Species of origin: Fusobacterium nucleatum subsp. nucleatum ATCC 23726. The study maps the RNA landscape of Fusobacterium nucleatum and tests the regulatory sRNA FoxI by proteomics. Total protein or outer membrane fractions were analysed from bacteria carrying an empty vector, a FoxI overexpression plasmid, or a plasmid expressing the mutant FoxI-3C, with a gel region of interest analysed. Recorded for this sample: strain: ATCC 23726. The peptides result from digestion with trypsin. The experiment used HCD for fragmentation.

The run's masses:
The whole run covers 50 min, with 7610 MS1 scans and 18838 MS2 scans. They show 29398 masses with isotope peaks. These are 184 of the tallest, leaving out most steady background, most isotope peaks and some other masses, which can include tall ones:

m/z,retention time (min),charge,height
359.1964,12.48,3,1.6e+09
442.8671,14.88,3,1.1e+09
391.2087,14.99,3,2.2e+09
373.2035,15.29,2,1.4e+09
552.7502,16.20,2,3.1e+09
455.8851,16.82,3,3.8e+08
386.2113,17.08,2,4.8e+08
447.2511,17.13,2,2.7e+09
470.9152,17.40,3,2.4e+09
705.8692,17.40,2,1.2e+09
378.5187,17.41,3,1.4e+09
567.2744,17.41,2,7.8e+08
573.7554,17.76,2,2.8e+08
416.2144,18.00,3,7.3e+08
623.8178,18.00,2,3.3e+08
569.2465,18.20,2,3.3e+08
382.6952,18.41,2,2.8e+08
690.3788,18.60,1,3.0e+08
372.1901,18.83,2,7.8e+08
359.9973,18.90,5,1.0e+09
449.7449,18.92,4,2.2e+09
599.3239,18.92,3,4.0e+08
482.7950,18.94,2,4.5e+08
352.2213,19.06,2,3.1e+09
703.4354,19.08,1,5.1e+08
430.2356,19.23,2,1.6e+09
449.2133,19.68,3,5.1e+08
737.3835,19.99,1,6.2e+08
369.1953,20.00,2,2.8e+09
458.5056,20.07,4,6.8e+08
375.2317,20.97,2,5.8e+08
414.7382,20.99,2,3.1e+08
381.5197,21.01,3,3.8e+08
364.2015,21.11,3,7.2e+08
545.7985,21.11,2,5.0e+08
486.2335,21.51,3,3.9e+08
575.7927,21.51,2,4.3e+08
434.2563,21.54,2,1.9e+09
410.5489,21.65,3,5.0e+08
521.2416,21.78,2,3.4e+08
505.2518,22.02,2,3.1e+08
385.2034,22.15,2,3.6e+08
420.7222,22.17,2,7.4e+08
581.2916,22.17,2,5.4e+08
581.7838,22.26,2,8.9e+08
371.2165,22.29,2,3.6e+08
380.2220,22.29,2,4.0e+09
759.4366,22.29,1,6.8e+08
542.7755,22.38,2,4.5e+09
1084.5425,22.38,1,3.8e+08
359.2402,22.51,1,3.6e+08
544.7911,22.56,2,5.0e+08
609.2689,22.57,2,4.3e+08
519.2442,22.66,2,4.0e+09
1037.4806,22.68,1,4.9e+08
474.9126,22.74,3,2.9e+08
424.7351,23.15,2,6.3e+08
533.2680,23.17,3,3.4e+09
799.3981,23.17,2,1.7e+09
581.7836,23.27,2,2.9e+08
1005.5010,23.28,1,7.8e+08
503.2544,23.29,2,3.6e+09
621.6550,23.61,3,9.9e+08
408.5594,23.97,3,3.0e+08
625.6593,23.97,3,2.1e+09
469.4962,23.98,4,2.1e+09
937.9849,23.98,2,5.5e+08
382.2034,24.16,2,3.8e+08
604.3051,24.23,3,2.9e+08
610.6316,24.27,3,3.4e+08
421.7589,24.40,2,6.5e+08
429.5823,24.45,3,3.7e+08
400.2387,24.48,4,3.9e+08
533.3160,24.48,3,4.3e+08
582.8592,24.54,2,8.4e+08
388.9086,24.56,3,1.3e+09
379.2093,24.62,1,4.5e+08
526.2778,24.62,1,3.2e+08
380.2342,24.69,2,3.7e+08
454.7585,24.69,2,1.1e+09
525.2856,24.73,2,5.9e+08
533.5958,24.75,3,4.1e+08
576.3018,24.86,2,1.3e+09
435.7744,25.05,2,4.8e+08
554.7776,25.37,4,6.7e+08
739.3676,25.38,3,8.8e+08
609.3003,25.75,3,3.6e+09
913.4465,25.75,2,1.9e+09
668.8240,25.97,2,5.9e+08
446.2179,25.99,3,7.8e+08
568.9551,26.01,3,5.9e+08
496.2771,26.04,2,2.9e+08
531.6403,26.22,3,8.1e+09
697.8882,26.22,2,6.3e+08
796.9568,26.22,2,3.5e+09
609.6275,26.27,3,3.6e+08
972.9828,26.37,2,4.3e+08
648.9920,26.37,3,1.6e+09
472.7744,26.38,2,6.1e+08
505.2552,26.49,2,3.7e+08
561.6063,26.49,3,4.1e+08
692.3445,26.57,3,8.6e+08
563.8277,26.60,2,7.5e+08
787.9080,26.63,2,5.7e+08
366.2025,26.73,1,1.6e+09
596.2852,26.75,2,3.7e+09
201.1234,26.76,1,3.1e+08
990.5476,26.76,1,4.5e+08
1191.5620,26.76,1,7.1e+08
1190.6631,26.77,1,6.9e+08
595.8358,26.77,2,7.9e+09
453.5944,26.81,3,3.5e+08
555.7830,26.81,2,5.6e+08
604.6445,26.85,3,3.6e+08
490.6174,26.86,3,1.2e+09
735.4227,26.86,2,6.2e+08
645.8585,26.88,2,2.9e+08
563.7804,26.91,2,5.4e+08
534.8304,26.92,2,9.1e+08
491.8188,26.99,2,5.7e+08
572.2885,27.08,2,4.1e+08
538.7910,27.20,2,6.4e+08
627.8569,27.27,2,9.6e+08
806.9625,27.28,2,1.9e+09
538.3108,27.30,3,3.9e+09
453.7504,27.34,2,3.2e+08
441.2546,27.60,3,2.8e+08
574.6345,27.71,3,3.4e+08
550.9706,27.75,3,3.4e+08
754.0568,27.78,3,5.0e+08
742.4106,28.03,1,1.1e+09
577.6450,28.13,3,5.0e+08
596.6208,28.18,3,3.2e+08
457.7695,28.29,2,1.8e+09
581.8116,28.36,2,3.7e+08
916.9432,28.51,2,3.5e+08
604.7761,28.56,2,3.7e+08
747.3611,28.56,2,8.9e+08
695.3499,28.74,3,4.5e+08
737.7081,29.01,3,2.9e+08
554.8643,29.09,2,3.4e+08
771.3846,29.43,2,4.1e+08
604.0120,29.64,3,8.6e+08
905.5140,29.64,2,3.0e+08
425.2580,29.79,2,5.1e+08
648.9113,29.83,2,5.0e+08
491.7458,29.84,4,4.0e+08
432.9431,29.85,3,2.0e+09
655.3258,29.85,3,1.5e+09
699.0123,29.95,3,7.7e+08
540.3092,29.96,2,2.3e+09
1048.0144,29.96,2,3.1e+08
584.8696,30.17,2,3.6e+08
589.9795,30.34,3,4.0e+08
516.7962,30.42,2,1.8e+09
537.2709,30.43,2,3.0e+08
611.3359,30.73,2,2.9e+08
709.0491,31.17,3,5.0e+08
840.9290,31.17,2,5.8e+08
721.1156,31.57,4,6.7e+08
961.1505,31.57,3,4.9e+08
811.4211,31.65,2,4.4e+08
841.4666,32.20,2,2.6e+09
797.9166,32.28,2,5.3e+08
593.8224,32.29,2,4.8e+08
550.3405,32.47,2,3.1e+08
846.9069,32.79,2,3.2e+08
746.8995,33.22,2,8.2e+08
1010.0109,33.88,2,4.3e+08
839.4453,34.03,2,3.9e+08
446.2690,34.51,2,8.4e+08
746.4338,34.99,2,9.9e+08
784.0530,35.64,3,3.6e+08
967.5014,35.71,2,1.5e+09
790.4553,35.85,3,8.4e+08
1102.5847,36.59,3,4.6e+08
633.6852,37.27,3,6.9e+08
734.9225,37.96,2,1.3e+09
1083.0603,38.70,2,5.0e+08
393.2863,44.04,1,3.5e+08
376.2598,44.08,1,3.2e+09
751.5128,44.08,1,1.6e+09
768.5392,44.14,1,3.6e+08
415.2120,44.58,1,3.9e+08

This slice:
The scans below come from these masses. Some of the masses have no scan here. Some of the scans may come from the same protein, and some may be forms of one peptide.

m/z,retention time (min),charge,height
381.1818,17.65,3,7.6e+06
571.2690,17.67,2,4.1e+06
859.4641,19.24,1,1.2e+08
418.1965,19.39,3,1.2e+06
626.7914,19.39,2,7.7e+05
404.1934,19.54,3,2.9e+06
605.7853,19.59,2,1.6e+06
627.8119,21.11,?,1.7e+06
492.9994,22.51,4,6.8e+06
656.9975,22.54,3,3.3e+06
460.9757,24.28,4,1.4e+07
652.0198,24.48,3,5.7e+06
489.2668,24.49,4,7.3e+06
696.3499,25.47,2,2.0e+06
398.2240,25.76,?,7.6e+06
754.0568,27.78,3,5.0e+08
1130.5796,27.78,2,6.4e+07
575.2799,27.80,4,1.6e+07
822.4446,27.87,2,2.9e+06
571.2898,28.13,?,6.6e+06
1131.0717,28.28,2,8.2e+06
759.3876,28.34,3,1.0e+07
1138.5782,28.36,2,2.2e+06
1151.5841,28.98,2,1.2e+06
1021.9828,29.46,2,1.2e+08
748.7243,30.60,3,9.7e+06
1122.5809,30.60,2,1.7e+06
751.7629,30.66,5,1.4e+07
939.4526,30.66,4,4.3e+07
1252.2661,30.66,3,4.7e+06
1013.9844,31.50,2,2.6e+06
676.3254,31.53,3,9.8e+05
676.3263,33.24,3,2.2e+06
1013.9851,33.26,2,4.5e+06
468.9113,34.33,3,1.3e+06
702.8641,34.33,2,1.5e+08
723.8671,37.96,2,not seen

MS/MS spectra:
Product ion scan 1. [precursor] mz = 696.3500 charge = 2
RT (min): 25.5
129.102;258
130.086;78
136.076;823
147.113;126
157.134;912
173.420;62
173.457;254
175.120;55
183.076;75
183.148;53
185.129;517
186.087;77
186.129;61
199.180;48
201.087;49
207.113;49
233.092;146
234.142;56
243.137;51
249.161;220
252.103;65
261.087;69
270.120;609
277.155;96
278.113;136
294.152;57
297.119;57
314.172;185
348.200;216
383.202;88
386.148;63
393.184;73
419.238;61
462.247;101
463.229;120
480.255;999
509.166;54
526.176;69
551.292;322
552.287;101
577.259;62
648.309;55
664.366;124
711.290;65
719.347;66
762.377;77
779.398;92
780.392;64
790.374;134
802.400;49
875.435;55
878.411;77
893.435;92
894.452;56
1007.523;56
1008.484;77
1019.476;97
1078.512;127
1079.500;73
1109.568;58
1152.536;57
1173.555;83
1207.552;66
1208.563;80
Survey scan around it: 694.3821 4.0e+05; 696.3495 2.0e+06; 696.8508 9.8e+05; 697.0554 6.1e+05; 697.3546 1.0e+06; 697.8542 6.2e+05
Peak identities: 157.134 (a2), 183.076 (internal EA-H2O), 185.129 (b2), 186.087 (internal AN), 201.087 (internal EA), 270.120 (y2), 314.172 (b3), 348.200 (internal PLH), 383.202 (y3), 419.238 (internal APLH), 462.247 (y4-H2O), 463.229 (y4-NH3), 480.255 (y4), 551.292 (y5), 664.366 (y6), 711.290 (b7-NH3), 762.377 (y7-NH3), 779.398 (y7), 875.435 (y8-H2O), 893.435 (y8), 1078.512 (y10), 1207.552 (y11), 1208.563 (y11 iso1)
Putative peptide: AIEANNDLAPLHN (0.99)
From: Acetate kinase (ackA, Q8RED7)

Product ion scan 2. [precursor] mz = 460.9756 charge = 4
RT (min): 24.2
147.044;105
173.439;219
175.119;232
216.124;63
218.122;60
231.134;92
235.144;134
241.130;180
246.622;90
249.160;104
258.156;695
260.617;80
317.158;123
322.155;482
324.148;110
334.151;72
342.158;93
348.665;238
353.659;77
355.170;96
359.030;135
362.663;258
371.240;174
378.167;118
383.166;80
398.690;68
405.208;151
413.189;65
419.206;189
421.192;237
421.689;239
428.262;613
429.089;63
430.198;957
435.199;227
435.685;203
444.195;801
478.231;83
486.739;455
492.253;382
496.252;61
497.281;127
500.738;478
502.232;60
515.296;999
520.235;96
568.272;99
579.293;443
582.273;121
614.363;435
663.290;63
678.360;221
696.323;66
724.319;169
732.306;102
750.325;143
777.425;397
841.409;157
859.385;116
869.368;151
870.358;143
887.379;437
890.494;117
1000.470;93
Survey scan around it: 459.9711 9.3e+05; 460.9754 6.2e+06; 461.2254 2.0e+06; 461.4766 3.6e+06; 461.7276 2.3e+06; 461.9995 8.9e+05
Peak identities: 175.119 (y1), 218.122 (y3++), 258.156 (y2-CH4SO), 322.155 (y2), 342.158 (internal GFH), 371.240 (y3-CH4SO), 383.166 (internal HGTS), 428.262 (y4-CH4SO), 444.195 (b8++), 492.253 (y4), 500.738 (b9++), 515.296 (y5-CH4SO), 579.293 (y5), 582.273 (b10++), 614.363 (y6-CH4SO), 663.290 (b6), 678.360 (y6), 732.306 (b7-H2O), 750.325 (b7), 777.425 (y7-CH4SO), 859.385 (a8), 869.368 (b8-H2O), 887.379 (b8), 1000.470 (b9)
Putative peptide: YGFHGTSHLYVSGIM[+15.9949]R (0.99)
From: Acetate kinase (ackA, Q8RED7)

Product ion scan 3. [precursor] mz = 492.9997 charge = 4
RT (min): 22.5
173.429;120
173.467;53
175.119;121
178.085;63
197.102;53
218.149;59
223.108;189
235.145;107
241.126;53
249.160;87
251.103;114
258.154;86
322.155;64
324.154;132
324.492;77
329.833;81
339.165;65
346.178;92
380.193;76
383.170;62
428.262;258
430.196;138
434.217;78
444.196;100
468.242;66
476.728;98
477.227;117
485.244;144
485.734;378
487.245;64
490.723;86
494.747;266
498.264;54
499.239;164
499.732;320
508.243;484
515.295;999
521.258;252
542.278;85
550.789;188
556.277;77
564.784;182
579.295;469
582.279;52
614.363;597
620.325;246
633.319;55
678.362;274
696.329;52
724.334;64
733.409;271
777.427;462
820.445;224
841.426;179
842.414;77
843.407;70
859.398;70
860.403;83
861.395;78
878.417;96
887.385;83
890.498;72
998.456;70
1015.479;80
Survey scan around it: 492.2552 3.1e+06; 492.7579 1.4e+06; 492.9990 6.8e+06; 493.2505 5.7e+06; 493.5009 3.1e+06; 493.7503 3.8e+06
Relative to scan 2, this peptide measures about 128.10 Da heavier. Recurring here: scan 2's y1, y2, y5 and y6. Shifted by that mass, divided by the ion's charge: that scan's b7 to 878.417 (b8 here), b8 to 1015.479 (b9 here), b8++ to 508.243 (b9++ here), b9++ to 564.784 (b10++ here).
Peak identities: 175.119 (y1), 322.155 (y2), 339.165 (b9+++), 383.170 (internal HGTS), 428.262 (y4-CH4SO), 499.239 (b9-H2O++), 499.732 (b9-NH3++), 508.243 (b9++), 515.295 (y5-CH4SO), 556.277 (b10-NH3++), 564.784 (b10++), 579.295 (y5), 614.363 (y6-CH4SO), 633.319 (b5), 678.362 (y6), 777.427 (y7-CH4SO), 841.426 (y7), 860.403 (b8-H2O), 861.395 (b8-NH3), 878.417 (b8), 998.456 (b9-NH3), 1015.479 (b9)
Putative peptide: KYGFHGTSHLYVSGIM[+15.9949]R (0.99)
From: Acetate kinase (ackA, Q8RED7)
Apparently also in the isolation window: YSLVSSEAK [z=2] - 218.149 (y2), 251.103 (b2), 521.258 (y5), 620.325 (y6), 733.409 (y7), 820.445 (y8)

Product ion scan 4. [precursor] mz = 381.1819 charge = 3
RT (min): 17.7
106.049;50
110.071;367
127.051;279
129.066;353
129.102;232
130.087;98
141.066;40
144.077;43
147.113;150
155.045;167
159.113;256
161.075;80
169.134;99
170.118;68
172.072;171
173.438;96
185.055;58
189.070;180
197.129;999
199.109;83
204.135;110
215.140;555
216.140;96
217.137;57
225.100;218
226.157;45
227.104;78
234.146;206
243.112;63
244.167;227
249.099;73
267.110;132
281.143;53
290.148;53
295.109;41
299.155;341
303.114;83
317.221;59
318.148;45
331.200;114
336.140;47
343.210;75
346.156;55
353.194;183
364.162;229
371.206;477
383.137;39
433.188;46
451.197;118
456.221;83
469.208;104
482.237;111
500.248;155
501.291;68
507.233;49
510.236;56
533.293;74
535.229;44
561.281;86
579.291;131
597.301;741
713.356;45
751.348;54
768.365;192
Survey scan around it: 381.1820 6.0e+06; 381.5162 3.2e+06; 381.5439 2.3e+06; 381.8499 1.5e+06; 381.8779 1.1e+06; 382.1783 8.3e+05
Peak identities: 110.071 (immonium H), 129.102 (y1-H2O), 130.087 (y1-NH3), 147.113 (y1), 215.140 (a2), 234.146 (y2), 290.148 (y5-H2O++), 299.155 (y5++), 303.114 (internal MGN), 353.194 (y3-H2O), 364.162 (internal PEH), 371.206 (y3), 451.197 (internal PEHS), 482.237 (y4-H2O), 500.248 (y4), 579.291 (y5-H2O), 597.301 (y5), 768.365 (y7)
Putative peptide: EIMGNPEHSK (0.99)
From: Acetate kinase (ackA, Q8RED7)

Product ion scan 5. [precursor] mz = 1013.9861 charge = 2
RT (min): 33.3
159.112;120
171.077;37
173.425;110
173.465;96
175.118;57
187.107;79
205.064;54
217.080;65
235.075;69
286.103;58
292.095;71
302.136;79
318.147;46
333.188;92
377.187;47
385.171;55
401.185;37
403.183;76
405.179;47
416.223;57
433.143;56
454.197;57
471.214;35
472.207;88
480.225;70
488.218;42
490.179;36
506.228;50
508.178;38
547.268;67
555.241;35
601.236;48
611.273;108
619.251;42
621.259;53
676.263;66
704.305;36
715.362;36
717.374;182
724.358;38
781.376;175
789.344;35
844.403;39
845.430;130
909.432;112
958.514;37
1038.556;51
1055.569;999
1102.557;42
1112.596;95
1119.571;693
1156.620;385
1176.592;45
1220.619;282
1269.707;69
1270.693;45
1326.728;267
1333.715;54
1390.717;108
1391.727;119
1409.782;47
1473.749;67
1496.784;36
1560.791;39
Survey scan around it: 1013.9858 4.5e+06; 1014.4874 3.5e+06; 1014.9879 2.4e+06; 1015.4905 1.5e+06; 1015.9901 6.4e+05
Peak identities: 159.112 (a2), 175.118 (y1), 187.107 (b2), 292.095 (internal SM[+15.9949]G), 302.136 (b3), 318.147 (internal M[+15.9949]GL), 333.188 (y3), 385.171 (b4-H2O), 403.183 (b4), 405.179 (internal SM[+15.9949]GL), 472.207 (b5-H2O), 480.225 (y4), 547.268 (y5-CH4SO), 611.273 (y5), 619.251 (b6-H2O), 676.263 (b7-H2O), 717.374 (y7-CH4SO), 724.358 (y6), 781.376 (y7), 789.344 (b8-H2O), 844.403 (b9-CH4SO), 845.430 (y8-CH4SO), 909.432 (y8), 958.514 (y9-CH4SO), 1055.569 (y10-CH4SO), 1102.557 (y10-NH3), 1119.571 (y10), 1156.620 (y11-CH4SO), 1220.619 (y11), 1269.707 (y12-CH4SO), 1326.728 (y13-CH4SO), 1333.715 (y12), 1390.717 (y13), 1391.727 (y13 iso1), 1560.791 (y15-CH4SO)
Putative peptide: SVDTSM[+15.9949]GLTPLQGLMM[+15.9949]GTR (0.95)
From: Acetate kinase (ackA, Q8RED7)

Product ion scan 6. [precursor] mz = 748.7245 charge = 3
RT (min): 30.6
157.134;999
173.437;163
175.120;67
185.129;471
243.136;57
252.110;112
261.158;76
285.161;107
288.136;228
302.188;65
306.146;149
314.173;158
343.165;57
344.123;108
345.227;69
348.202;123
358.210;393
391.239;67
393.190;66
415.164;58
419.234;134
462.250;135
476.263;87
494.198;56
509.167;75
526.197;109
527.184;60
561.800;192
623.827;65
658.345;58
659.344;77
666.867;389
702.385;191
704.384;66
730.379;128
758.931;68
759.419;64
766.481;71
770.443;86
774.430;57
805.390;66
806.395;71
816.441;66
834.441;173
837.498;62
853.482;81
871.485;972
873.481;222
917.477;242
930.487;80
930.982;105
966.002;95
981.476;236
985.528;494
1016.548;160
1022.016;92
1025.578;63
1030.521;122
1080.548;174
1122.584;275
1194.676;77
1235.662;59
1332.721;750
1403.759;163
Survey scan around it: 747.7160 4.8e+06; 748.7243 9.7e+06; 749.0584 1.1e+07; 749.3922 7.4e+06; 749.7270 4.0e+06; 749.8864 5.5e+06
Compared with scan 1, this peptide measures about 852.47 Da heavier. Recurring here: scan 1's b2 and b3. Shifted by that mass: that scan's y3 to 1235.662 (y11 here), y4 to 1332.721 (y12 here), y5 to 1403.759 (y13 here).
Peak identities: 157.134 (a2), 175.120 (y1), 185.129 (b2), 243.136 (internal IE), 252.110 (internal HN), 314.173 (b3), 343.165 (internal NDL), 344.123 (internal NND), 345.227 (y3), 348.202 (internal PLH), 462.250 (internal PLHN), 476.263 (y4), 561.800 (y10++), 658.345 (y12-NH3++), 666.867 (y12++), 702.385 (y13++), 758.931 (y14++), 774.430 (y7), 816.441 (y15++), 871.485 (y8), 930.487 (y17++), 930.982 (y17++ iso1), 966.002 (y18++), 985.528 (y9), 1022.016 (y19-NH3++), 1030.521 (y19++), 1122.584 (b11), 1235.662 (y11), 1332.721 (y12), 1403.759 (y13)
Putative peptide: AIEANNDLAPLHNPANLMGIR (0.99)
From: Acetate kinase (ackA, Q8RED7)

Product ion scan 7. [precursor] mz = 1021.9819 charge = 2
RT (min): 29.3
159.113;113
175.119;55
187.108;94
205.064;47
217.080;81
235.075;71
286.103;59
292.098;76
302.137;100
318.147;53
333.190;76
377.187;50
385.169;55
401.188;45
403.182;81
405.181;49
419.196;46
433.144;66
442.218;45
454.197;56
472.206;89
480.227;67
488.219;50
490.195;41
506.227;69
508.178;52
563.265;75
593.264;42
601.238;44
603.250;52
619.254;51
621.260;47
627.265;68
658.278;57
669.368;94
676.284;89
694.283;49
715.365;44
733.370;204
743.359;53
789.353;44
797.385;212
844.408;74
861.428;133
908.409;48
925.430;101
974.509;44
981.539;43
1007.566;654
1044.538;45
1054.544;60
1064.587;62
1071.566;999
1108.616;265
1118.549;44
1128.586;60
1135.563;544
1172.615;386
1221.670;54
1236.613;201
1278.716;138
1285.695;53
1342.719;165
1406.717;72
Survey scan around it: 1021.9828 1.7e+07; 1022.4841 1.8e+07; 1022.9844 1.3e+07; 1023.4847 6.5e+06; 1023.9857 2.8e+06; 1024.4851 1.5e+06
Peak identities: 159.113 (a2), 175.119 (y1), 187.108 (b2), 292.098 (internal SM[+15.9949]G), 302.137 (b3), 318.147 (internal M[+15.9949]GL), 333.190 (y3), 385.169 (b4-H2O), 403.182 (b4), 405.181 (internal SM[+15.9949]GL), 419.196 (internal M[+15.9949]GLT), 472.206 (b5-H2O), 619.254 (b6-H2O), 627.265 (y5), 694.283 (b7), 743.359 (b8-CH4SO), 789.353 (b8-H2O), 844.408 (b9-CH4SO), 908.409 (b9), 925.430 (y8), 1054.544 (b11-CH4SO), 1118.549 (b11), 1135.563 (y10), 1236.613 (y11), 1406.717 (y13)
Putative peptide: SVDTSM[+15.9949]GLTPLQGLMM[+31.9898]GTR (0.45); alternatively SVDTSM[+15.9949]GLTPLQGLM[+31.9898]MGTR (0.40)
The peaks do not settle the modification site.
From: Acetate kinase (ackA, Q8RED7)

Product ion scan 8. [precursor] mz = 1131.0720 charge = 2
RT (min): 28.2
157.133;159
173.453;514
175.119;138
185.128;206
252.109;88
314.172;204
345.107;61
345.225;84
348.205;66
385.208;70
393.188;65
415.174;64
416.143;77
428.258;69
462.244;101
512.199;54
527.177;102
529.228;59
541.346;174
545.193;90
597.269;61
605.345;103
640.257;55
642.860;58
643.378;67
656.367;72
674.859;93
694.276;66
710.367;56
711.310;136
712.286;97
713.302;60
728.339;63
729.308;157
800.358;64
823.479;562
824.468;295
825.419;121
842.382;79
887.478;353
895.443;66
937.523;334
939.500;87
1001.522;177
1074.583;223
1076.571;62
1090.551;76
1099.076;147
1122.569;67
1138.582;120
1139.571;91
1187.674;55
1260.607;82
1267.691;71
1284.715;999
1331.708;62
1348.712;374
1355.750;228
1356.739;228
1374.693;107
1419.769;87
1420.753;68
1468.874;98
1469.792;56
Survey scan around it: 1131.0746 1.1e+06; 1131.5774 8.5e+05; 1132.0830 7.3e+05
Against scan 6, the neutral mass is about 16.98 Da heavier. Shared peaks include that scan's b2, b3, y1 and y3.
Peak identities: 157.133 (a2), 175.119 (y1), 185.128 (b2), 314.172 (b3), 345.107 (internal N[+0.9840]ND), 345.225 (y3), 348.205 (internal PLH), 385.208 (b4), 416.143 (internal AN[+0.9840]ND), 462.244 (internal PLHN), 541.346 (y5-CH4SO), 605.345 (y5), 642.860 (y12-CH4SO++), 674.859 (y12++), 712.286 (b7-NH3), 729.308 (b7), 823.479 (y8-CH4SO), 842.382 (b8), 887.478 (y8), 937.523 (y9-CH4SO), 1001.522 (y9), 1074.583 (y10-CH4SO), 1099.076 (parent-CH4SO++), 1122.569 (parent-NH3++), 1138.582 (y10), 1260.607 (b12), 1284.715 (y12-CH4SO), 1331.708 (y12-NH3), 1348.712 (y12), 1355.750 (y13-CH4SO), 1419.769 (y13)
Putative peptide: AIEAN[+0.9840]NDLAPLHNPANLM[+15.9949]GIR (0.60); alternatively AIEANN[+0.9840]DLAPLHNPANLM[+15.9949]GIR (0.40)
The peaks do not settle the modification site.
From: Acetate kinase (ackA, Q8RED7)

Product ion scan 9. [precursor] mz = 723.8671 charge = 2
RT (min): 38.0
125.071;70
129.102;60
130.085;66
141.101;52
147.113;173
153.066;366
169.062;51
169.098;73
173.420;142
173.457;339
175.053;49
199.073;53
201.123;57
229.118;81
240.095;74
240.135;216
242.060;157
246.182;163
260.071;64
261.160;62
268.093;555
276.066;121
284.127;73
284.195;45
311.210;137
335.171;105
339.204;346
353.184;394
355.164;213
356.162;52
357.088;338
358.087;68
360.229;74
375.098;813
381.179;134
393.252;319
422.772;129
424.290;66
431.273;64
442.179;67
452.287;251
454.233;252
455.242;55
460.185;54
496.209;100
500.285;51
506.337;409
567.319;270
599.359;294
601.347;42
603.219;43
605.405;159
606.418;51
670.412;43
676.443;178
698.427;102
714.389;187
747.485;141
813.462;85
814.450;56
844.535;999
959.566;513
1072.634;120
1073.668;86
Peak identities: 129.102 (y1-H2O), 130.085 (y1-NH3), 141.101 (internal PA-CO), 147.113 (y1), 169.098 (internal PA), 175.053 (a1), 201.123 (internal DI-CO), 229.118 (internal DI), 240.135 (internal PAA), 242.060 (b2-H2O), 246.182 (y2), 260.071 (b2), 261.160 (internal LF), 284.127 (internal DPA), 339.204 (internal PAAV), 355.164 (internal DPAA), 357.088 (b3-H2O), 360.229 (internal VLF), 375.098 (b3), 393.252 (y3), 422.772 (y8++), 452.287 (internal PAAVL), 506.337 (y4), 599.359 (internal PAAVLF), 603.219 (b5), 605.405 (y5), 676.443 (y6), 747.485 (y7), 844.535 (y8), 959.566 (y9), 1072.634 (y10)
Putative peptide: [+42.0106]-C[+57.0215]GDIDPAAVLFVK (0.85); alternatively none of these (0.15)
From: Acetate kinase (ackA, Q8RED7)

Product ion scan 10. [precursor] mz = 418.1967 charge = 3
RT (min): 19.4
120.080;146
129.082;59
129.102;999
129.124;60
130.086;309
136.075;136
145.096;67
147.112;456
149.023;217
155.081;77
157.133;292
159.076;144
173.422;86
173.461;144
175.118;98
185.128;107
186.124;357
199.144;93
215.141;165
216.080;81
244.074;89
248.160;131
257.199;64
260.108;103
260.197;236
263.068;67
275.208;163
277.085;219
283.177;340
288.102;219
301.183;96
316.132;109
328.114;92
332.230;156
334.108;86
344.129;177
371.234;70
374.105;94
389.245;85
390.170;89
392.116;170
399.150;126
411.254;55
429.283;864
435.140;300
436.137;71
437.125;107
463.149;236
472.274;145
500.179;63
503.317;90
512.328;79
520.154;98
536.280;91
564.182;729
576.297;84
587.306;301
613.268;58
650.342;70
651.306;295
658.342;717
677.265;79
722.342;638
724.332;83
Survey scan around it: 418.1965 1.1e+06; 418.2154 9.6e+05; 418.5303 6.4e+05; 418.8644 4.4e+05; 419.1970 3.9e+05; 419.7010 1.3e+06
Peak identities: 129.102 (y1-H2O), 130.086 (y1-NH3), 147.112 (y1), 215.141 (y4++), 257.199 (y2-H2O), 275.208 (y2), 283.177 (internal PGK), 332.230 (y3), 390.170 (internal ELM[+15.9949]), 429.283 (y4), 435.140 (b3), 564.182 (b4), 677.265 (b5)
Putative peptide: [+42.0106]-TC[+57.0215]MELM[+15.9949]PGKK (0.90)
From: Acetate kinase (ackA, Q8RED7)

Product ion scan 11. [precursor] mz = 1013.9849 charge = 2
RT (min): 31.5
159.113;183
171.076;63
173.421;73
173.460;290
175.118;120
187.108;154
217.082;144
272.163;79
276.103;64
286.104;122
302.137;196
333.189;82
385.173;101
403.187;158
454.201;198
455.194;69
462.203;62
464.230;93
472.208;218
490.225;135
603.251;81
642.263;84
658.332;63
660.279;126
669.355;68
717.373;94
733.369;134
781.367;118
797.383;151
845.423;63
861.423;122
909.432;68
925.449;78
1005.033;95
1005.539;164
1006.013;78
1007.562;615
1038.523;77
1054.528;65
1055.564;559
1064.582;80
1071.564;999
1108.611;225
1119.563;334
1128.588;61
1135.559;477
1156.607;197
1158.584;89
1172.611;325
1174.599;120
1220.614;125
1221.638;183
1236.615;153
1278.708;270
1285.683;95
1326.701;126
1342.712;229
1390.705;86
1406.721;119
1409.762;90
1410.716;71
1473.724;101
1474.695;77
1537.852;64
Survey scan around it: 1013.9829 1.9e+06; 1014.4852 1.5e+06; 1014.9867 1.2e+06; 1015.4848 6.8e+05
Same precursor as scan 5, but 2 min earlier. A modification may sit on another residue here, which would move the fragments between the two sites. Recurring here: scan 5's b4, y1, y3, y7, y8, y10, y11 and y13.
Peak identities: 159.113 (a2), 175.118 (y1), 187.108 (b2), 302.137 (b3), 333.189 (y3), 385.173 (b4-H2O), 403.187 (b4), 464.230 (y4), 472.208 (b5-H2O), 717.373 (y7-CH4SO), 781.367 (y7), 909.432 (y8), 1055.564 (y10-CH4SO), 1119.563 (y10), 1220.614 (y11), 1390.705 (y13)
Putative peptide: SVDTSM[+15.9949]GLTPLQGLM[+15.9949]MGTR (0.90)
From: Acetate kinase (ackA, Q8RED7)

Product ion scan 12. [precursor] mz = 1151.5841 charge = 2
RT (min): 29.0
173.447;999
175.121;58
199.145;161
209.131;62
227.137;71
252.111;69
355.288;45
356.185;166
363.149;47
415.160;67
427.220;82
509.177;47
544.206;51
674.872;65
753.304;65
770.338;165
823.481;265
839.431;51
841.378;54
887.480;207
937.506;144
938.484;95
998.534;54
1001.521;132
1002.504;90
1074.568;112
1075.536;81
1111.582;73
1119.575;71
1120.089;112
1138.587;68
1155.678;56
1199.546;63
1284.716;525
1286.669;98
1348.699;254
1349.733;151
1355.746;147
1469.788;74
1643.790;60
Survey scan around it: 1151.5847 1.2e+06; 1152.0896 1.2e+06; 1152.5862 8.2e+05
Peak identities: 175.121 (y1), 199.145 (a2), 209.131 (b2-H2O), 227.137 (b2), 356.185 (b3), 415.160 (internal ANND), 427.220 (b4), 674.872 (y12++), 753.304 (b7-NH3), 770.338 (b7), 823.481 (y8-CH4SO), 887.480 (y8), 938.484 (y17++), 1001.521 (y9), 1138.587 (y10), 1284.716 (y12-CH4SO), 1348.699 (y12)
Putative peptide: [+42.0106]-AIEANNDLAPLHNPANLM[+15.9949]GIR (0.40); alternatively none of these (0.60)
From: Acetate kinase (ackA, Q8RED7), if the peptide is right

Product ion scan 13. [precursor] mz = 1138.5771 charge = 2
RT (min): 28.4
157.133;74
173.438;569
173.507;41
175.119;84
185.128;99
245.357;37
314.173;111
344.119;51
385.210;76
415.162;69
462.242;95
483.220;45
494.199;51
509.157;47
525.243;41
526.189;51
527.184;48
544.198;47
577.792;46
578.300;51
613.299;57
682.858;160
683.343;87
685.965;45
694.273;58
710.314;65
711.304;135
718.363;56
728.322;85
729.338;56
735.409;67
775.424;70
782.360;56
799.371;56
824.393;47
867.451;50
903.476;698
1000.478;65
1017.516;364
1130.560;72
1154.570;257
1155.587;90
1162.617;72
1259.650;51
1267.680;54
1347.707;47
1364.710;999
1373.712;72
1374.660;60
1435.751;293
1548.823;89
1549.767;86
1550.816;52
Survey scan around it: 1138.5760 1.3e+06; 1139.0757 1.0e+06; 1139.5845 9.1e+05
Against scan 6, the neutral mass is about 31.99 Da heavier. Shared peaks include that scan's b2, b3 and y1. Moved by the same mass, divided by the ion's charge: scan 6's y8 to 903.476, y9 to 1017.516, y10++ to 577.792, y12 to 1364.710, y12++ to 682.858.
Peak identities: 157.133 (a2), 175.119 (y1), 185.128 (b2), 314.173 (b3), 344.119 (internal NND), 385.210 (b4), 577.792 (y10++), 613.299 (b6), 682.858 (y12++), 710.314 (b7-H2O), 711.304 (b7-NH3), 718.363 (y13++), 728.322 (b7), 824.393 (b8-NH3), 903.476 (y8), 1000.478 (y9-NH3), 1017.516 (y9), 1154.570 (y10), 1259.650 (b12), 1267.680 (y11), 1347.707 (y12-NH3), 1364.710 (y12), 1435.751 (y13), 1548.823 (y14)
Putative peptide: AIEANNDLAPLHNPANLM[+31.9898]GIR (0.85); alternatively none of these (0.15)
From: Acetate kinase (ackA, Q8RED7)

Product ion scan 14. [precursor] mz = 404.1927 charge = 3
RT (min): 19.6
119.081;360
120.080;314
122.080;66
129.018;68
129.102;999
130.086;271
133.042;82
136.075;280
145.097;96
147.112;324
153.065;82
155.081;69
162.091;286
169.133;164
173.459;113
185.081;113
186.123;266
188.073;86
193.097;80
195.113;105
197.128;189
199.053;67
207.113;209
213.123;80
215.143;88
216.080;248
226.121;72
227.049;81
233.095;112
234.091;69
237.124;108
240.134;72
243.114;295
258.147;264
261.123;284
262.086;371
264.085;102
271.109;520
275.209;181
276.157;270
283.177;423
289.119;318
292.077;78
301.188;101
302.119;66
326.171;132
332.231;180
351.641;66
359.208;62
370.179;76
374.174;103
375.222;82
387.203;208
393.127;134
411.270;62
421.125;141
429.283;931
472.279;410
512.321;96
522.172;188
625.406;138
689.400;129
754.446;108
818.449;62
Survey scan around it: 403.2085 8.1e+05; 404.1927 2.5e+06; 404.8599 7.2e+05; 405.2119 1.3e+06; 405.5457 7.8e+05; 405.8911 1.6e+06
Compared with scan 10, this peptide measures about 42.01 Da lighter. Recurring here: that scan's y1, y2, y3, y4 and y4++. Shifted by that mass: scan 10's b3 to 393.127, b4 to 522.172.
Peak identities: 129.102 (y1-H2O), 130.086 (y1-NH3), 133.042 (immonium C(cam)), 147.112 (y1), 215.143 (y4++), 234.091 (a2), 262.086 (b2), 275.209 (y2), 283.177 (internal PGK), 302.119 (internal M[+15.9949]PG), 332.231 (y3), 374.174 (internal MEL), 393.127 (b3), 411.270 (y4-H2O), 421.125 (internal C[+57.0215]ME), 429.283 (y4), 512.321 (y5-CH4SO), 522.172 (b4), 625.406 (y6-CH4SO), 689.400 (y6), 754.446 (y7-CH4SO), 818.449 (y7)
Putative peptide: TC[+57.0215]MELM[+15.9949]PGKK (0.99)
From: Acetate kinase (ackA, Q8RED7)

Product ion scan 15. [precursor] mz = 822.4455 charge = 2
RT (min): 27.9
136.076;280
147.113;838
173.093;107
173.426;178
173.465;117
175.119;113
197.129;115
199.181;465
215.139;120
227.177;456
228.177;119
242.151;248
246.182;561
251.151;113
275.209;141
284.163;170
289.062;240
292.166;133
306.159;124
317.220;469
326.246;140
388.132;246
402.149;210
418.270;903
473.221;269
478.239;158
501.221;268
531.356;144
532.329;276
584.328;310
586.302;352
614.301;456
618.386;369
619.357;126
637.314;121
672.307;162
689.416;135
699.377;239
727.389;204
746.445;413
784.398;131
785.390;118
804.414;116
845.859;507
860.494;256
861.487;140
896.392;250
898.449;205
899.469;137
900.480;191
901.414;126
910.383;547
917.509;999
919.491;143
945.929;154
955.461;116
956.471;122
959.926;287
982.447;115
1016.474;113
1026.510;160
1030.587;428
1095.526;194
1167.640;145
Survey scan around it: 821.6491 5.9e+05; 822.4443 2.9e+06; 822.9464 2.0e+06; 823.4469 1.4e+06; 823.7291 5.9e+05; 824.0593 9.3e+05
Peak identities: 147.113 (y1), 173.093 (internal TA), 197.129 (internal IT-H2O), 199.181 (a2), 215.139 (internal IT), 227.177 (b2), 246.182 (y2), 251.151 (internal HL), 289.062 (internal C[+47.9847]H), 317.220 (y3), 326.246 (b3), 388.132 (internal VC[+47.9847]H), 402.149 (internal C[+47.9847]HL), 418.270 (y4), 478.239 (b9++), 531.356 (y5), 584.328 (y12++), 586.302 (a5), 614.301 (b5), 618.386 (y6), 689.416 (y7), 727.389 (b6), 746.445 (y8), 784.398 (b7), 860.494 (y9), 898.449 (b8), 900.480 (y10-NH3), 917.509 (y10), 955.461 (b9), 956.471 (b9 iso1), 1026.510 (b10), 1030.587 (y11), 1095.526 (b11-H2O), 1167.640 (y12)
Putative peptide: IIVC[+47.9847]HLGNGASITAVK (0.90)
From: Acetate kinase (ackA, Q8RED7)

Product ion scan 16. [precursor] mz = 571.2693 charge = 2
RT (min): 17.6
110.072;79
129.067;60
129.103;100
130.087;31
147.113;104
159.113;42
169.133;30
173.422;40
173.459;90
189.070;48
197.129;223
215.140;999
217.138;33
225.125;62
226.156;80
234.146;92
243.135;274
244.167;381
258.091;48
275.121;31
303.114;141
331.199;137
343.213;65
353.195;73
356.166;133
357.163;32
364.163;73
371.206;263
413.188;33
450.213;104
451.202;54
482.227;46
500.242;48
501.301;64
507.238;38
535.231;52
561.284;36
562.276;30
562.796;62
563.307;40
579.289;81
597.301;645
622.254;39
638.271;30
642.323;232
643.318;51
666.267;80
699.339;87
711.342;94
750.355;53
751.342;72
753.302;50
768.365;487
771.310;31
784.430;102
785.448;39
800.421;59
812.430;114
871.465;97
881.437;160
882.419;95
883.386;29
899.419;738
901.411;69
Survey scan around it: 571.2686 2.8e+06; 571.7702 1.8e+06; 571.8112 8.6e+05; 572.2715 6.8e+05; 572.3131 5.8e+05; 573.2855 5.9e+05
The same neutral mass as scan 4, at another charge and at about the same time. Recurring here: scan 4's y1, y2, y3, y4, y5 and y7.
Peak identities: 110.072 (immonium H), 129.103 (y1-H2O), 130.087 (y1-NH3), 147.113 (y1), 189.070 (internal MG), 215.140 (a2), 225.125 (b2-H2O), 234.146 (y2), 243.135 (b2), 303.114 (internal MGN), 353.195 (y3-H2O), 356.166 (b3-H2O), 364.163 (internal PEH), 371.206 (y3), 413.188 (b4-H2O), 450.213 (y8++), 500.242 (y4), 579.289 (y5-H2O), 597.301 (y5), 711.342 (y6), 750.355 (y7-H2O), 751.342 (y7-NH3), 768.365 (y7), 899.419 (y8)
Putative peptide: EIMGNPEHSK (0.99)
From: Acetate kinase (ackA, Q8RED7)

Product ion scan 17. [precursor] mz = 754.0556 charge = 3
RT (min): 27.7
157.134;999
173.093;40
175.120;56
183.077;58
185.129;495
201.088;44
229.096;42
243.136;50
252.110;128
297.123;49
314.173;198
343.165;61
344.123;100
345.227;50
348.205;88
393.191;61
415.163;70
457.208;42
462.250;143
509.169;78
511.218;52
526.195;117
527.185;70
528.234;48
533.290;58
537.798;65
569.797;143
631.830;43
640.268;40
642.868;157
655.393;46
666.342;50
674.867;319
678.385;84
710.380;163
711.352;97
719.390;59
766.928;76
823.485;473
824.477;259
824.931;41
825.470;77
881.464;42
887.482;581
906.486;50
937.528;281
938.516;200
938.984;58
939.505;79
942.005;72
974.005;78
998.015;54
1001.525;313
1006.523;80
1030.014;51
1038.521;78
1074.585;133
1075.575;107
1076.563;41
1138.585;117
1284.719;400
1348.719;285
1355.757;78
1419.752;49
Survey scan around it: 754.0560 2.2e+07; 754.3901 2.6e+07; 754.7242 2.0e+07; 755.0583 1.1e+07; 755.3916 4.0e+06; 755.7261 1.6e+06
Relative to scan 6, the neutral mass is about 15.99 Da heavier. Shared peaks include scan 6's b2, b3, y1 and y3. Moved by the same mass, divided by the ion's charge: that scan's y8 to 887.482, y9 to 1001.525, y10++ to 569.797, y12 to 1348.719, y12++ to 674.867.
Peak identities: 157.134 (a2), 173.093 (internal EA-CO), 175.120 (y1), 183.077 (internal EA-H2O), 185.129 (b2), 201.088 (internal EA), 229.096 (internal NN), 243.136 (internal IE), 252.110 (internal HN), 314.173 (b3), 343.165 (internal NDL), 344.123 (internal NND), 345.227 (y3), 348.205 (internal PLH), 457.208 (internal NNDL), 462.250 (internal PLHN), 537.798 (y10-CH4SO++), 569.797 (y10++), 642.868 (y12-CH4SO++), 655.393 (y6-CH4SO), 674.867 (y12++), 678.385 (y13-CH4SO++), 710.380 (y13++), 719.390 (y6), 766.928 (y14++), 823.485 (y8-CH4SO), 881.464 (y16++), 887.482 (y8), 937.528 (y9-CH4SO), 942.005 (y18-CH4SO++), 974.005 (y18++), 1001.525 (y9), 1006.523 (y19-CH4SO++), 1030.014 (y19-NH3++), 1038.521 (y19++), 1074.585 (y10-CH4SO), 1138.585 (y10), 1284.719 (y12-CH4SO), 1348.719 (y12), 1355.757 (y13-CH4SO), 1419.752 (y13)
Putative peptide: AIEANNDLAPLHNPANLM[+15.9949]GIR (0.99)
From: Acetate kinase (ackA, Q8RED7)

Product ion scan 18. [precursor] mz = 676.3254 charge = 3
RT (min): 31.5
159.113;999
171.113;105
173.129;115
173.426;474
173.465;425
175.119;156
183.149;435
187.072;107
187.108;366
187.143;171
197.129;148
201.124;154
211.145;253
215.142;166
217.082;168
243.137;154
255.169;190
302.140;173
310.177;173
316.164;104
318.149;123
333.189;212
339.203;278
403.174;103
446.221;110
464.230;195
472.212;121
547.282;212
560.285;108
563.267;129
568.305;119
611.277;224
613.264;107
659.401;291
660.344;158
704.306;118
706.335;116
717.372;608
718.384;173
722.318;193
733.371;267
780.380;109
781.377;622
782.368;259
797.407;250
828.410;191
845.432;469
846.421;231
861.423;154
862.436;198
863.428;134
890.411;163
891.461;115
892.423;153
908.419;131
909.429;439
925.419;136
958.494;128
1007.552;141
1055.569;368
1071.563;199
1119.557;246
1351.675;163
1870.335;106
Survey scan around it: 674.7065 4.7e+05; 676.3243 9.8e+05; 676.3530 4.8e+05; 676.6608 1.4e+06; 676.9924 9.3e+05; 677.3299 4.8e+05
Same neutral mass as scan 11, at another charge and at about the same time. The peaks in common include scan 11's b2, b3, y1, y3, y4, y7, y8 and y10.
Peak identities: 159.113 (a2), 175.119 (y1), 187.108 (b2), 302.140 (b3), 316.164 (y3-NH3), 318.149 (internal M[+15.9949]GL), 333.189 (y3), 339.203 (internal PLQ), 446.221 (y4-H2O), 464.230 (y4), 472.212 (b5-H2O), 560.285 (y10++), 706.335 (y6-H2O), 717.372 (y7-CH4SO), 781.377 (y7), 845.432 (y8-CH4SO), 863.428 (y16++), 908.419 (b9), 909.429 (y8), 1055.569 (y10-CH4SO), 1119.557 (y10)
Putative peptide: SVDTSM[+15.9949]GLTPLQGLM[+15.9949]MGTR (0.90)
From: Acetate kinase (ackA, Q8RED7)

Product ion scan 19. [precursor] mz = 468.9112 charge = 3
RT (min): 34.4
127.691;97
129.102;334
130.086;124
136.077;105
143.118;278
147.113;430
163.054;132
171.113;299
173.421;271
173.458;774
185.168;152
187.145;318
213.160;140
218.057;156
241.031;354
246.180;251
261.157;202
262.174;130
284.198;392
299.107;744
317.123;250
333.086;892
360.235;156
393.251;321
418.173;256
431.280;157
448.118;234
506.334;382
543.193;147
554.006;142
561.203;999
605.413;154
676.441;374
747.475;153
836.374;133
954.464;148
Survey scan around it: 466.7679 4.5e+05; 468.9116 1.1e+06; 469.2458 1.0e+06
Against scan 9, the neutral mass is about 42.01 Da lighter. Recurring here: that scan's y1, y2, y3, y4, y6 and y7. Shifted by that mass: that scan's b2 to 218.057, b3 to 333.086, b5 to 561.203.
Peak identities: 129.102 (y1-H2O), 130.086 (y1-NH3), 143.118 (internal AV-CO), 147.113 (y1), 171.113 (internal AV), 213.160 (internal VL), 218.057 (b2), 246.180 (y2), 284.198 (internal AVL), 333.086 (b3), 393.251 (y3), 506.334 (y4), 543.193 (b5-H2O), 561.203 (b5), 676.441 (y6), 747.475 (y7)
Putative peptide: C[+57.0215]GDIDPAAVLFVK (0.99)
From: Acetate kinase (ackA, Q8RED7)

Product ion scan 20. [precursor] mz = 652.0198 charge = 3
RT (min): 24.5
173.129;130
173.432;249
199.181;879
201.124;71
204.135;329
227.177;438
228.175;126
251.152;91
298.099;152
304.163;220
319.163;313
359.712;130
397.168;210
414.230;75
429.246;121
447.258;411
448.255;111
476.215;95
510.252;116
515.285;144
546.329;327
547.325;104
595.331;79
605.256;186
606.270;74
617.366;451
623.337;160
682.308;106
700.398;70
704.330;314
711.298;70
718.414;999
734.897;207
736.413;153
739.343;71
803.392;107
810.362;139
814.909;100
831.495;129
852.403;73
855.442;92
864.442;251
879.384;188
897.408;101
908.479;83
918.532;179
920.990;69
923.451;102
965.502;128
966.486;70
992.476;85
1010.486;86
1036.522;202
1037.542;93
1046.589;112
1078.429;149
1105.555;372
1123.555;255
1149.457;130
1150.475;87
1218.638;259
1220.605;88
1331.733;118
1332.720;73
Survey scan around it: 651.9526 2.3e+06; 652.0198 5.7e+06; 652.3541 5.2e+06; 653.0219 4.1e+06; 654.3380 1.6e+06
Peak identities: 173.129 (internal SI-CO), 199.181 (a2), 201.124 (internal SI), 204.135 (y2), 227.177 (b2), 251.152 (internal HL), 298.099 (internal C[+57.0215]H), 319.163 (y3), 359.712 (y7++), 397.168 (internal VC[+57.0215]H), 429.246 (y4-H2O), 447.258 (y4), 510.252 (b10-NH3++), 515.285 (y11-NH3++), 546.329 (y5), 617.366 (y6), 623.337 (b5), 700.398 (y7-H2O), 718.414 (y7), 734.897 (y15++), 736.413 (b6), 814.909 (y16++), 831.495 (y8), 855.442 (y17-H2O++), 864.442 (y17++), 908.479 (b8), 918.532 (y9), 920.990 (y18++), 965.502 (b9), 1036.522 (b10), 1046.589 (y11), 1105.555 (b11-H2O), 1123.555 (b11), 1218.638 (y13), 1331.733 (y14)
Putative peptide: IIVC[+57.0215]HLGN[+0.9840]GASITAVKDGK (0.98)
From: Acetate kinase (ackA, Q8RED7)

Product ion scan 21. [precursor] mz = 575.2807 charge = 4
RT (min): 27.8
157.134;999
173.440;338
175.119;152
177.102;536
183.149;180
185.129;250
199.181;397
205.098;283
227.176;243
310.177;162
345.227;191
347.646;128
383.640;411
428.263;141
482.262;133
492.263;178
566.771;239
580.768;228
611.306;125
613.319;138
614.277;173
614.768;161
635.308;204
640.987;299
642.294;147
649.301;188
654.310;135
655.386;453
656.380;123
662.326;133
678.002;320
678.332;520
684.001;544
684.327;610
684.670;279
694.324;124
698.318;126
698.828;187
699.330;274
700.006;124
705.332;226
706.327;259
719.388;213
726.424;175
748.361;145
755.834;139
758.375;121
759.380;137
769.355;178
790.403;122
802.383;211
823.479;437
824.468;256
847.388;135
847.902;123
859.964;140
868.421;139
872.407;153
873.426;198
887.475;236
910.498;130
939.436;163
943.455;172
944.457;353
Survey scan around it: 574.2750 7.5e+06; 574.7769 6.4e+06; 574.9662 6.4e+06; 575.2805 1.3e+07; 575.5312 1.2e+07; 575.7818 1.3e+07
Peak identities: 157.134 (a2), 175.119 (y1), 185.129 (b2), 345.227 (y3), 428.263 (y4-CH4SO), 492.263 (y4), 649.301 (b12++), 655.386 (y6-CH4SO), 705.332 (y19+++), 706.327 (b13++), 719.388 (y6), 726.424 (y7-CH4SO), 823.479 (y8-CH4SO), 847.388 (b16++), 887.475 (y8)
Putative peptide: AIEANNDLAPLHNPANLM[+15.9949]GIR with a calcium ion in place of two protons (+37.947 Da); the site is not settled (0.40); alternatively none of these (0.60)
From: Acetate kinase (ackA, Q8RED7), if the peptide is right

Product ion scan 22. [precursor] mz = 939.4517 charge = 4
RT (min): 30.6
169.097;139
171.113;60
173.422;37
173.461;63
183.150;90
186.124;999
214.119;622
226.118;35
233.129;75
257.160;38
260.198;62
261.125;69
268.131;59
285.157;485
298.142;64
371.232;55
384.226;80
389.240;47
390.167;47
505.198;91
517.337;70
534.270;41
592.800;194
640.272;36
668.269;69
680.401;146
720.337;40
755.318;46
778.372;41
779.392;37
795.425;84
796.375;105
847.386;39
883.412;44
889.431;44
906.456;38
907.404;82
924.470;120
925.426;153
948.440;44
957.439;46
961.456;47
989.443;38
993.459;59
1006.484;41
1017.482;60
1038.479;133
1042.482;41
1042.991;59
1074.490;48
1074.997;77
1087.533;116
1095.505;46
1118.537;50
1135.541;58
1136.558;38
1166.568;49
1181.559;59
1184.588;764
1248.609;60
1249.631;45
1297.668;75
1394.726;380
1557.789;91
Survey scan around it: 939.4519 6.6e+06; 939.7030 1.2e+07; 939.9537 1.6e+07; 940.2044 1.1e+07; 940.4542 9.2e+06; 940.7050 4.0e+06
Peak identities: 171.113 (internal VA), 186.124 (a2), 214.119 (b2), 233.129 (internal YP-CO), 257.160 (a3), 260.198 (y2), 261.125 (internal YP), 268.131 (b3-NH3), 285.157 (b3), 298.142 (internal PEA), 371.232 (y3-H2O), 384.226 (b4), 389.240 (y3), 390.167 (internal PYE), 505.198 (internal PYED), 517.337 (y4), 592.800 (y9++), 680.401 (y5), 779.392 (y12++), 795.425 (y6), 906.456 (y7-H2O), 924.470 (y7), 948.440 (b9-NH3), 1017.482 (b18-NH3++), 1087.533 (y8), 1166.568 (y9-H2O), 1184.588 (y9), 1297.668 (y10), 1394.726 (y11), 1557.789 (y12)
Putative peptide: NVAVFDTAFHQTM[+15.9949]KPEAFM[+15.9949]YPLPYEDYKELK (0.98)
From: Acetate kinase (ackA, Q8RED7)

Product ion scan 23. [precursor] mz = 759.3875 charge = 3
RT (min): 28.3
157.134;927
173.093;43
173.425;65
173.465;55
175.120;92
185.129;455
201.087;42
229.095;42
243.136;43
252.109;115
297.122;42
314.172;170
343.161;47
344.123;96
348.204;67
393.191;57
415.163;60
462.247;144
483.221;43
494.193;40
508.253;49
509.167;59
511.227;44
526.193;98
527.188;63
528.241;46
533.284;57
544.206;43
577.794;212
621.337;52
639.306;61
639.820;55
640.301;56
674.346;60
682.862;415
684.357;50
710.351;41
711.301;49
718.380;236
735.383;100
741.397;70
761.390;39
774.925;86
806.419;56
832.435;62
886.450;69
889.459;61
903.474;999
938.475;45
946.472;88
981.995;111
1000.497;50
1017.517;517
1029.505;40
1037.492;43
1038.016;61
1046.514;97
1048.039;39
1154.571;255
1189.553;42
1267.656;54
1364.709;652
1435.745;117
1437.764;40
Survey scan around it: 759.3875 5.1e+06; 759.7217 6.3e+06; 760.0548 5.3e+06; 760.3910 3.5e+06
The same neutral mass as scan 13, at another charge and at about the same time. The peaks in common include that scan's y9, y10, y10++, y11, y12, y12++, y13 and y13++.
Peak identities: 157.134 (a2), 173.093 (internal EA-CO), 175.120 (y1), 185.129 (b2), 201.087 (internal EA), 229.095 (internal NN), 243.136 (internal IE), 252.109 (internal HN), 314.172 (b3), 343.161 (internal NDL), 344.123 (internal NND), 348.204 (internal PLH), 462.247 (internal PLHN), 508.253 (y4), 577.794 (y10++), 621.337 (y5), 674.346 (y12-NH3++), 682.862 (y12++), 711.301 (b7-NH3), 718.380 (y13++), 735.383 (y6), 774.925 (y14++), 806.419 (y7), 832.435 (y15++), 886.450 (y8-NH3), 889.459 (y16++), 903.474 (y8), 946.472 (y17++), 981.995 (y18++), 1000.497 (y9-NH3), 1017.517 (y9), 1038.016 (y19-NH3++), 1046.514 (y19++), 1154.571 (y10), 1267.656 (y11), 1364.709 (y12), 1435.745 (y13)
Putative peptide: AIEANNDLAPLHNPANLM[+31.9898]GIR (0.85); alternatively none of these (0.15)
From: Acetate kinase (ackA, Q8RED7)

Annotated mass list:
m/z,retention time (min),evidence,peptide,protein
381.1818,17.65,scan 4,EIMGNPEHSK,ackA
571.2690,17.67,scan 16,EIMGNPEHSK,ackA
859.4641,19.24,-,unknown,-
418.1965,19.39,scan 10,[+42.0106]-TC[+57.0215]MELM[+15.9949]PGKK,ackA
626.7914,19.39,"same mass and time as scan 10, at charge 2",[+42.0106]-TC[+57.0215]MELM[+15.9949]PGKK,ackA
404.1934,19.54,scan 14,TC[+57.0215]MELM[+15.9949]PGKK,ackA
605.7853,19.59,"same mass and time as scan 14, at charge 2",TC[+57.0215]MELM[+15.9949]PGKK,ackA
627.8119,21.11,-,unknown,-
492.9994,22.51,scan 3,KYGFHGTSHLYVSGIM[+15.9949]R,ackA
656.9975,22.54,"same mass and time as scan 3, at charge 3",KYGFHGTSHLYVSGIM[+15.9949]R,ackA
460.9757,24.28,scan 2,YGFHGTSHLYVSGIM[+15.9949]R,ackA
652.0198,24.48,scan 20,IIVC[+57.0215]HLGN[+0.9840]GASITAVKDGK,ackA
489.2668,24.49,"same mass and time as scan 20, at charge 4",IIVC[+57.0215]HLGN[+0.9840]GASITAVKDGK,ackA
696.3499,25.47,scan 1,AIEANNDLAPLHN,ackA
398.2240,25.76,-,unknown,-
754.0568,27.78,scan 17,AIEANNDLAPLHNPANLM[+15.9949]GIR,ackA
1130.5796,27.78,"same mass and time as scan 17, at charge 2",AIEANNDLAPLHNPANLM[+15.9949]GIR,ackA
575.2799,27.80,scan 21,AIEANNDLAPLHNPANLM[+15.9949]GIR + a calcium ion in place of two protons (+37.947 Da) (site open) (only a guess),"ackA, if the peptide is right"
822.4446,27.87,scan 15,IIVC[+47.9847]HLGNGASITAVK,ackA
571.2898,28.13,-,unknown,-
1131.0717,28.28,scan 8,AIEAN[+0.9840]NDLAPLHNPANLM[+15.9949]GIR (site uncertain),ackA
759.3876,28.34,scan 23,AIEANNDLAPLHNPANLM[+31.9898]GIR,ackA
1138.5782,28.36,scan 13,AIEANNDLAPLHNPANLM[+31.9898]GIR,ackA
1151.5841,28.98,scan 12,[+42.0106]-AIEANNDLAPLHNPANLM[+15.9949]GIR (only a guess),"ackA, if the peptide is right"
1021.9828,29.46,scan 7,SVDTSM[+15.9949]GLTPLQGLMM[+31.9898]GTR (site uncertain),ackA
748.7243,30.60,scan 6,AIEANNDLAPLHNPANLMGIR,ackA
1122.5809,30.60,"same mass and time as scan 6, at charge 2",AIEANNDLAPLHNPANLMGIR,ackA
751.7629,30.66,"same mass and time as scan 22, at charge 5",NVAVFDTAFHQTM[+15.9949]KPEAFM[+15.9949]YPLPYEDYKELK,ackA
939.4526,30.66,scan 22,NVAVFDTAFHQTM[+15.9949]KPEAFM[+15.9949]YPLPYEDYKELK,ackA
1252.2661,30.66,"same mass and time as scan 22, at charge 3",NVAVFDTAFHQTM[+15.9949]KPEAFM[+15.9949]YPLPYEDYKELK,ackA
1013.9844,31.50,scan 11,SVDTSM[+15.9949]GLTPLQGLM[+15.9949]MGTR,ackA
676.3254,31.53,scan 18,SVDTSM[+15.9949]GLTPLQGLM[+15.9949]MGTR,ackA
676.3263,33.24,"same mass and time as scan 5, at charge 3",SVDTSM[+15.9949]GLTPLQGLMM[+15.9949]GTR,ackA
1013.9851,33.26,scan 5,SVDTSM[+15.9949]GLTPLQGLMM[+15.9949]GTR,ackA
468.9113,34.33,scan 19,C[+57.0215]GDIDPAAVLFVK,ackA
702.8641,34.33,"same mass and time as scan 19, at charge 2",C[+57.0215]GDIDPAAVLFVK,ackA
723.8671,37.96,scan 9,[+42.0106]-C[+57.0215]GDIDPAAVLFVK,ackA

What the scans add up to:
- Scans 1, 2, 3, 4, 5, 6, 7, 8, 9, 10, 11, 13, 14, 15, 16, 17, 18, 19, 20, 22 and 23: 11 peptides of Acetate kinase (ackA, Q8RED7). These scans cover residues 113-174 and 177-254 of its 398 residues. Scans 12 and 21 may belong here too.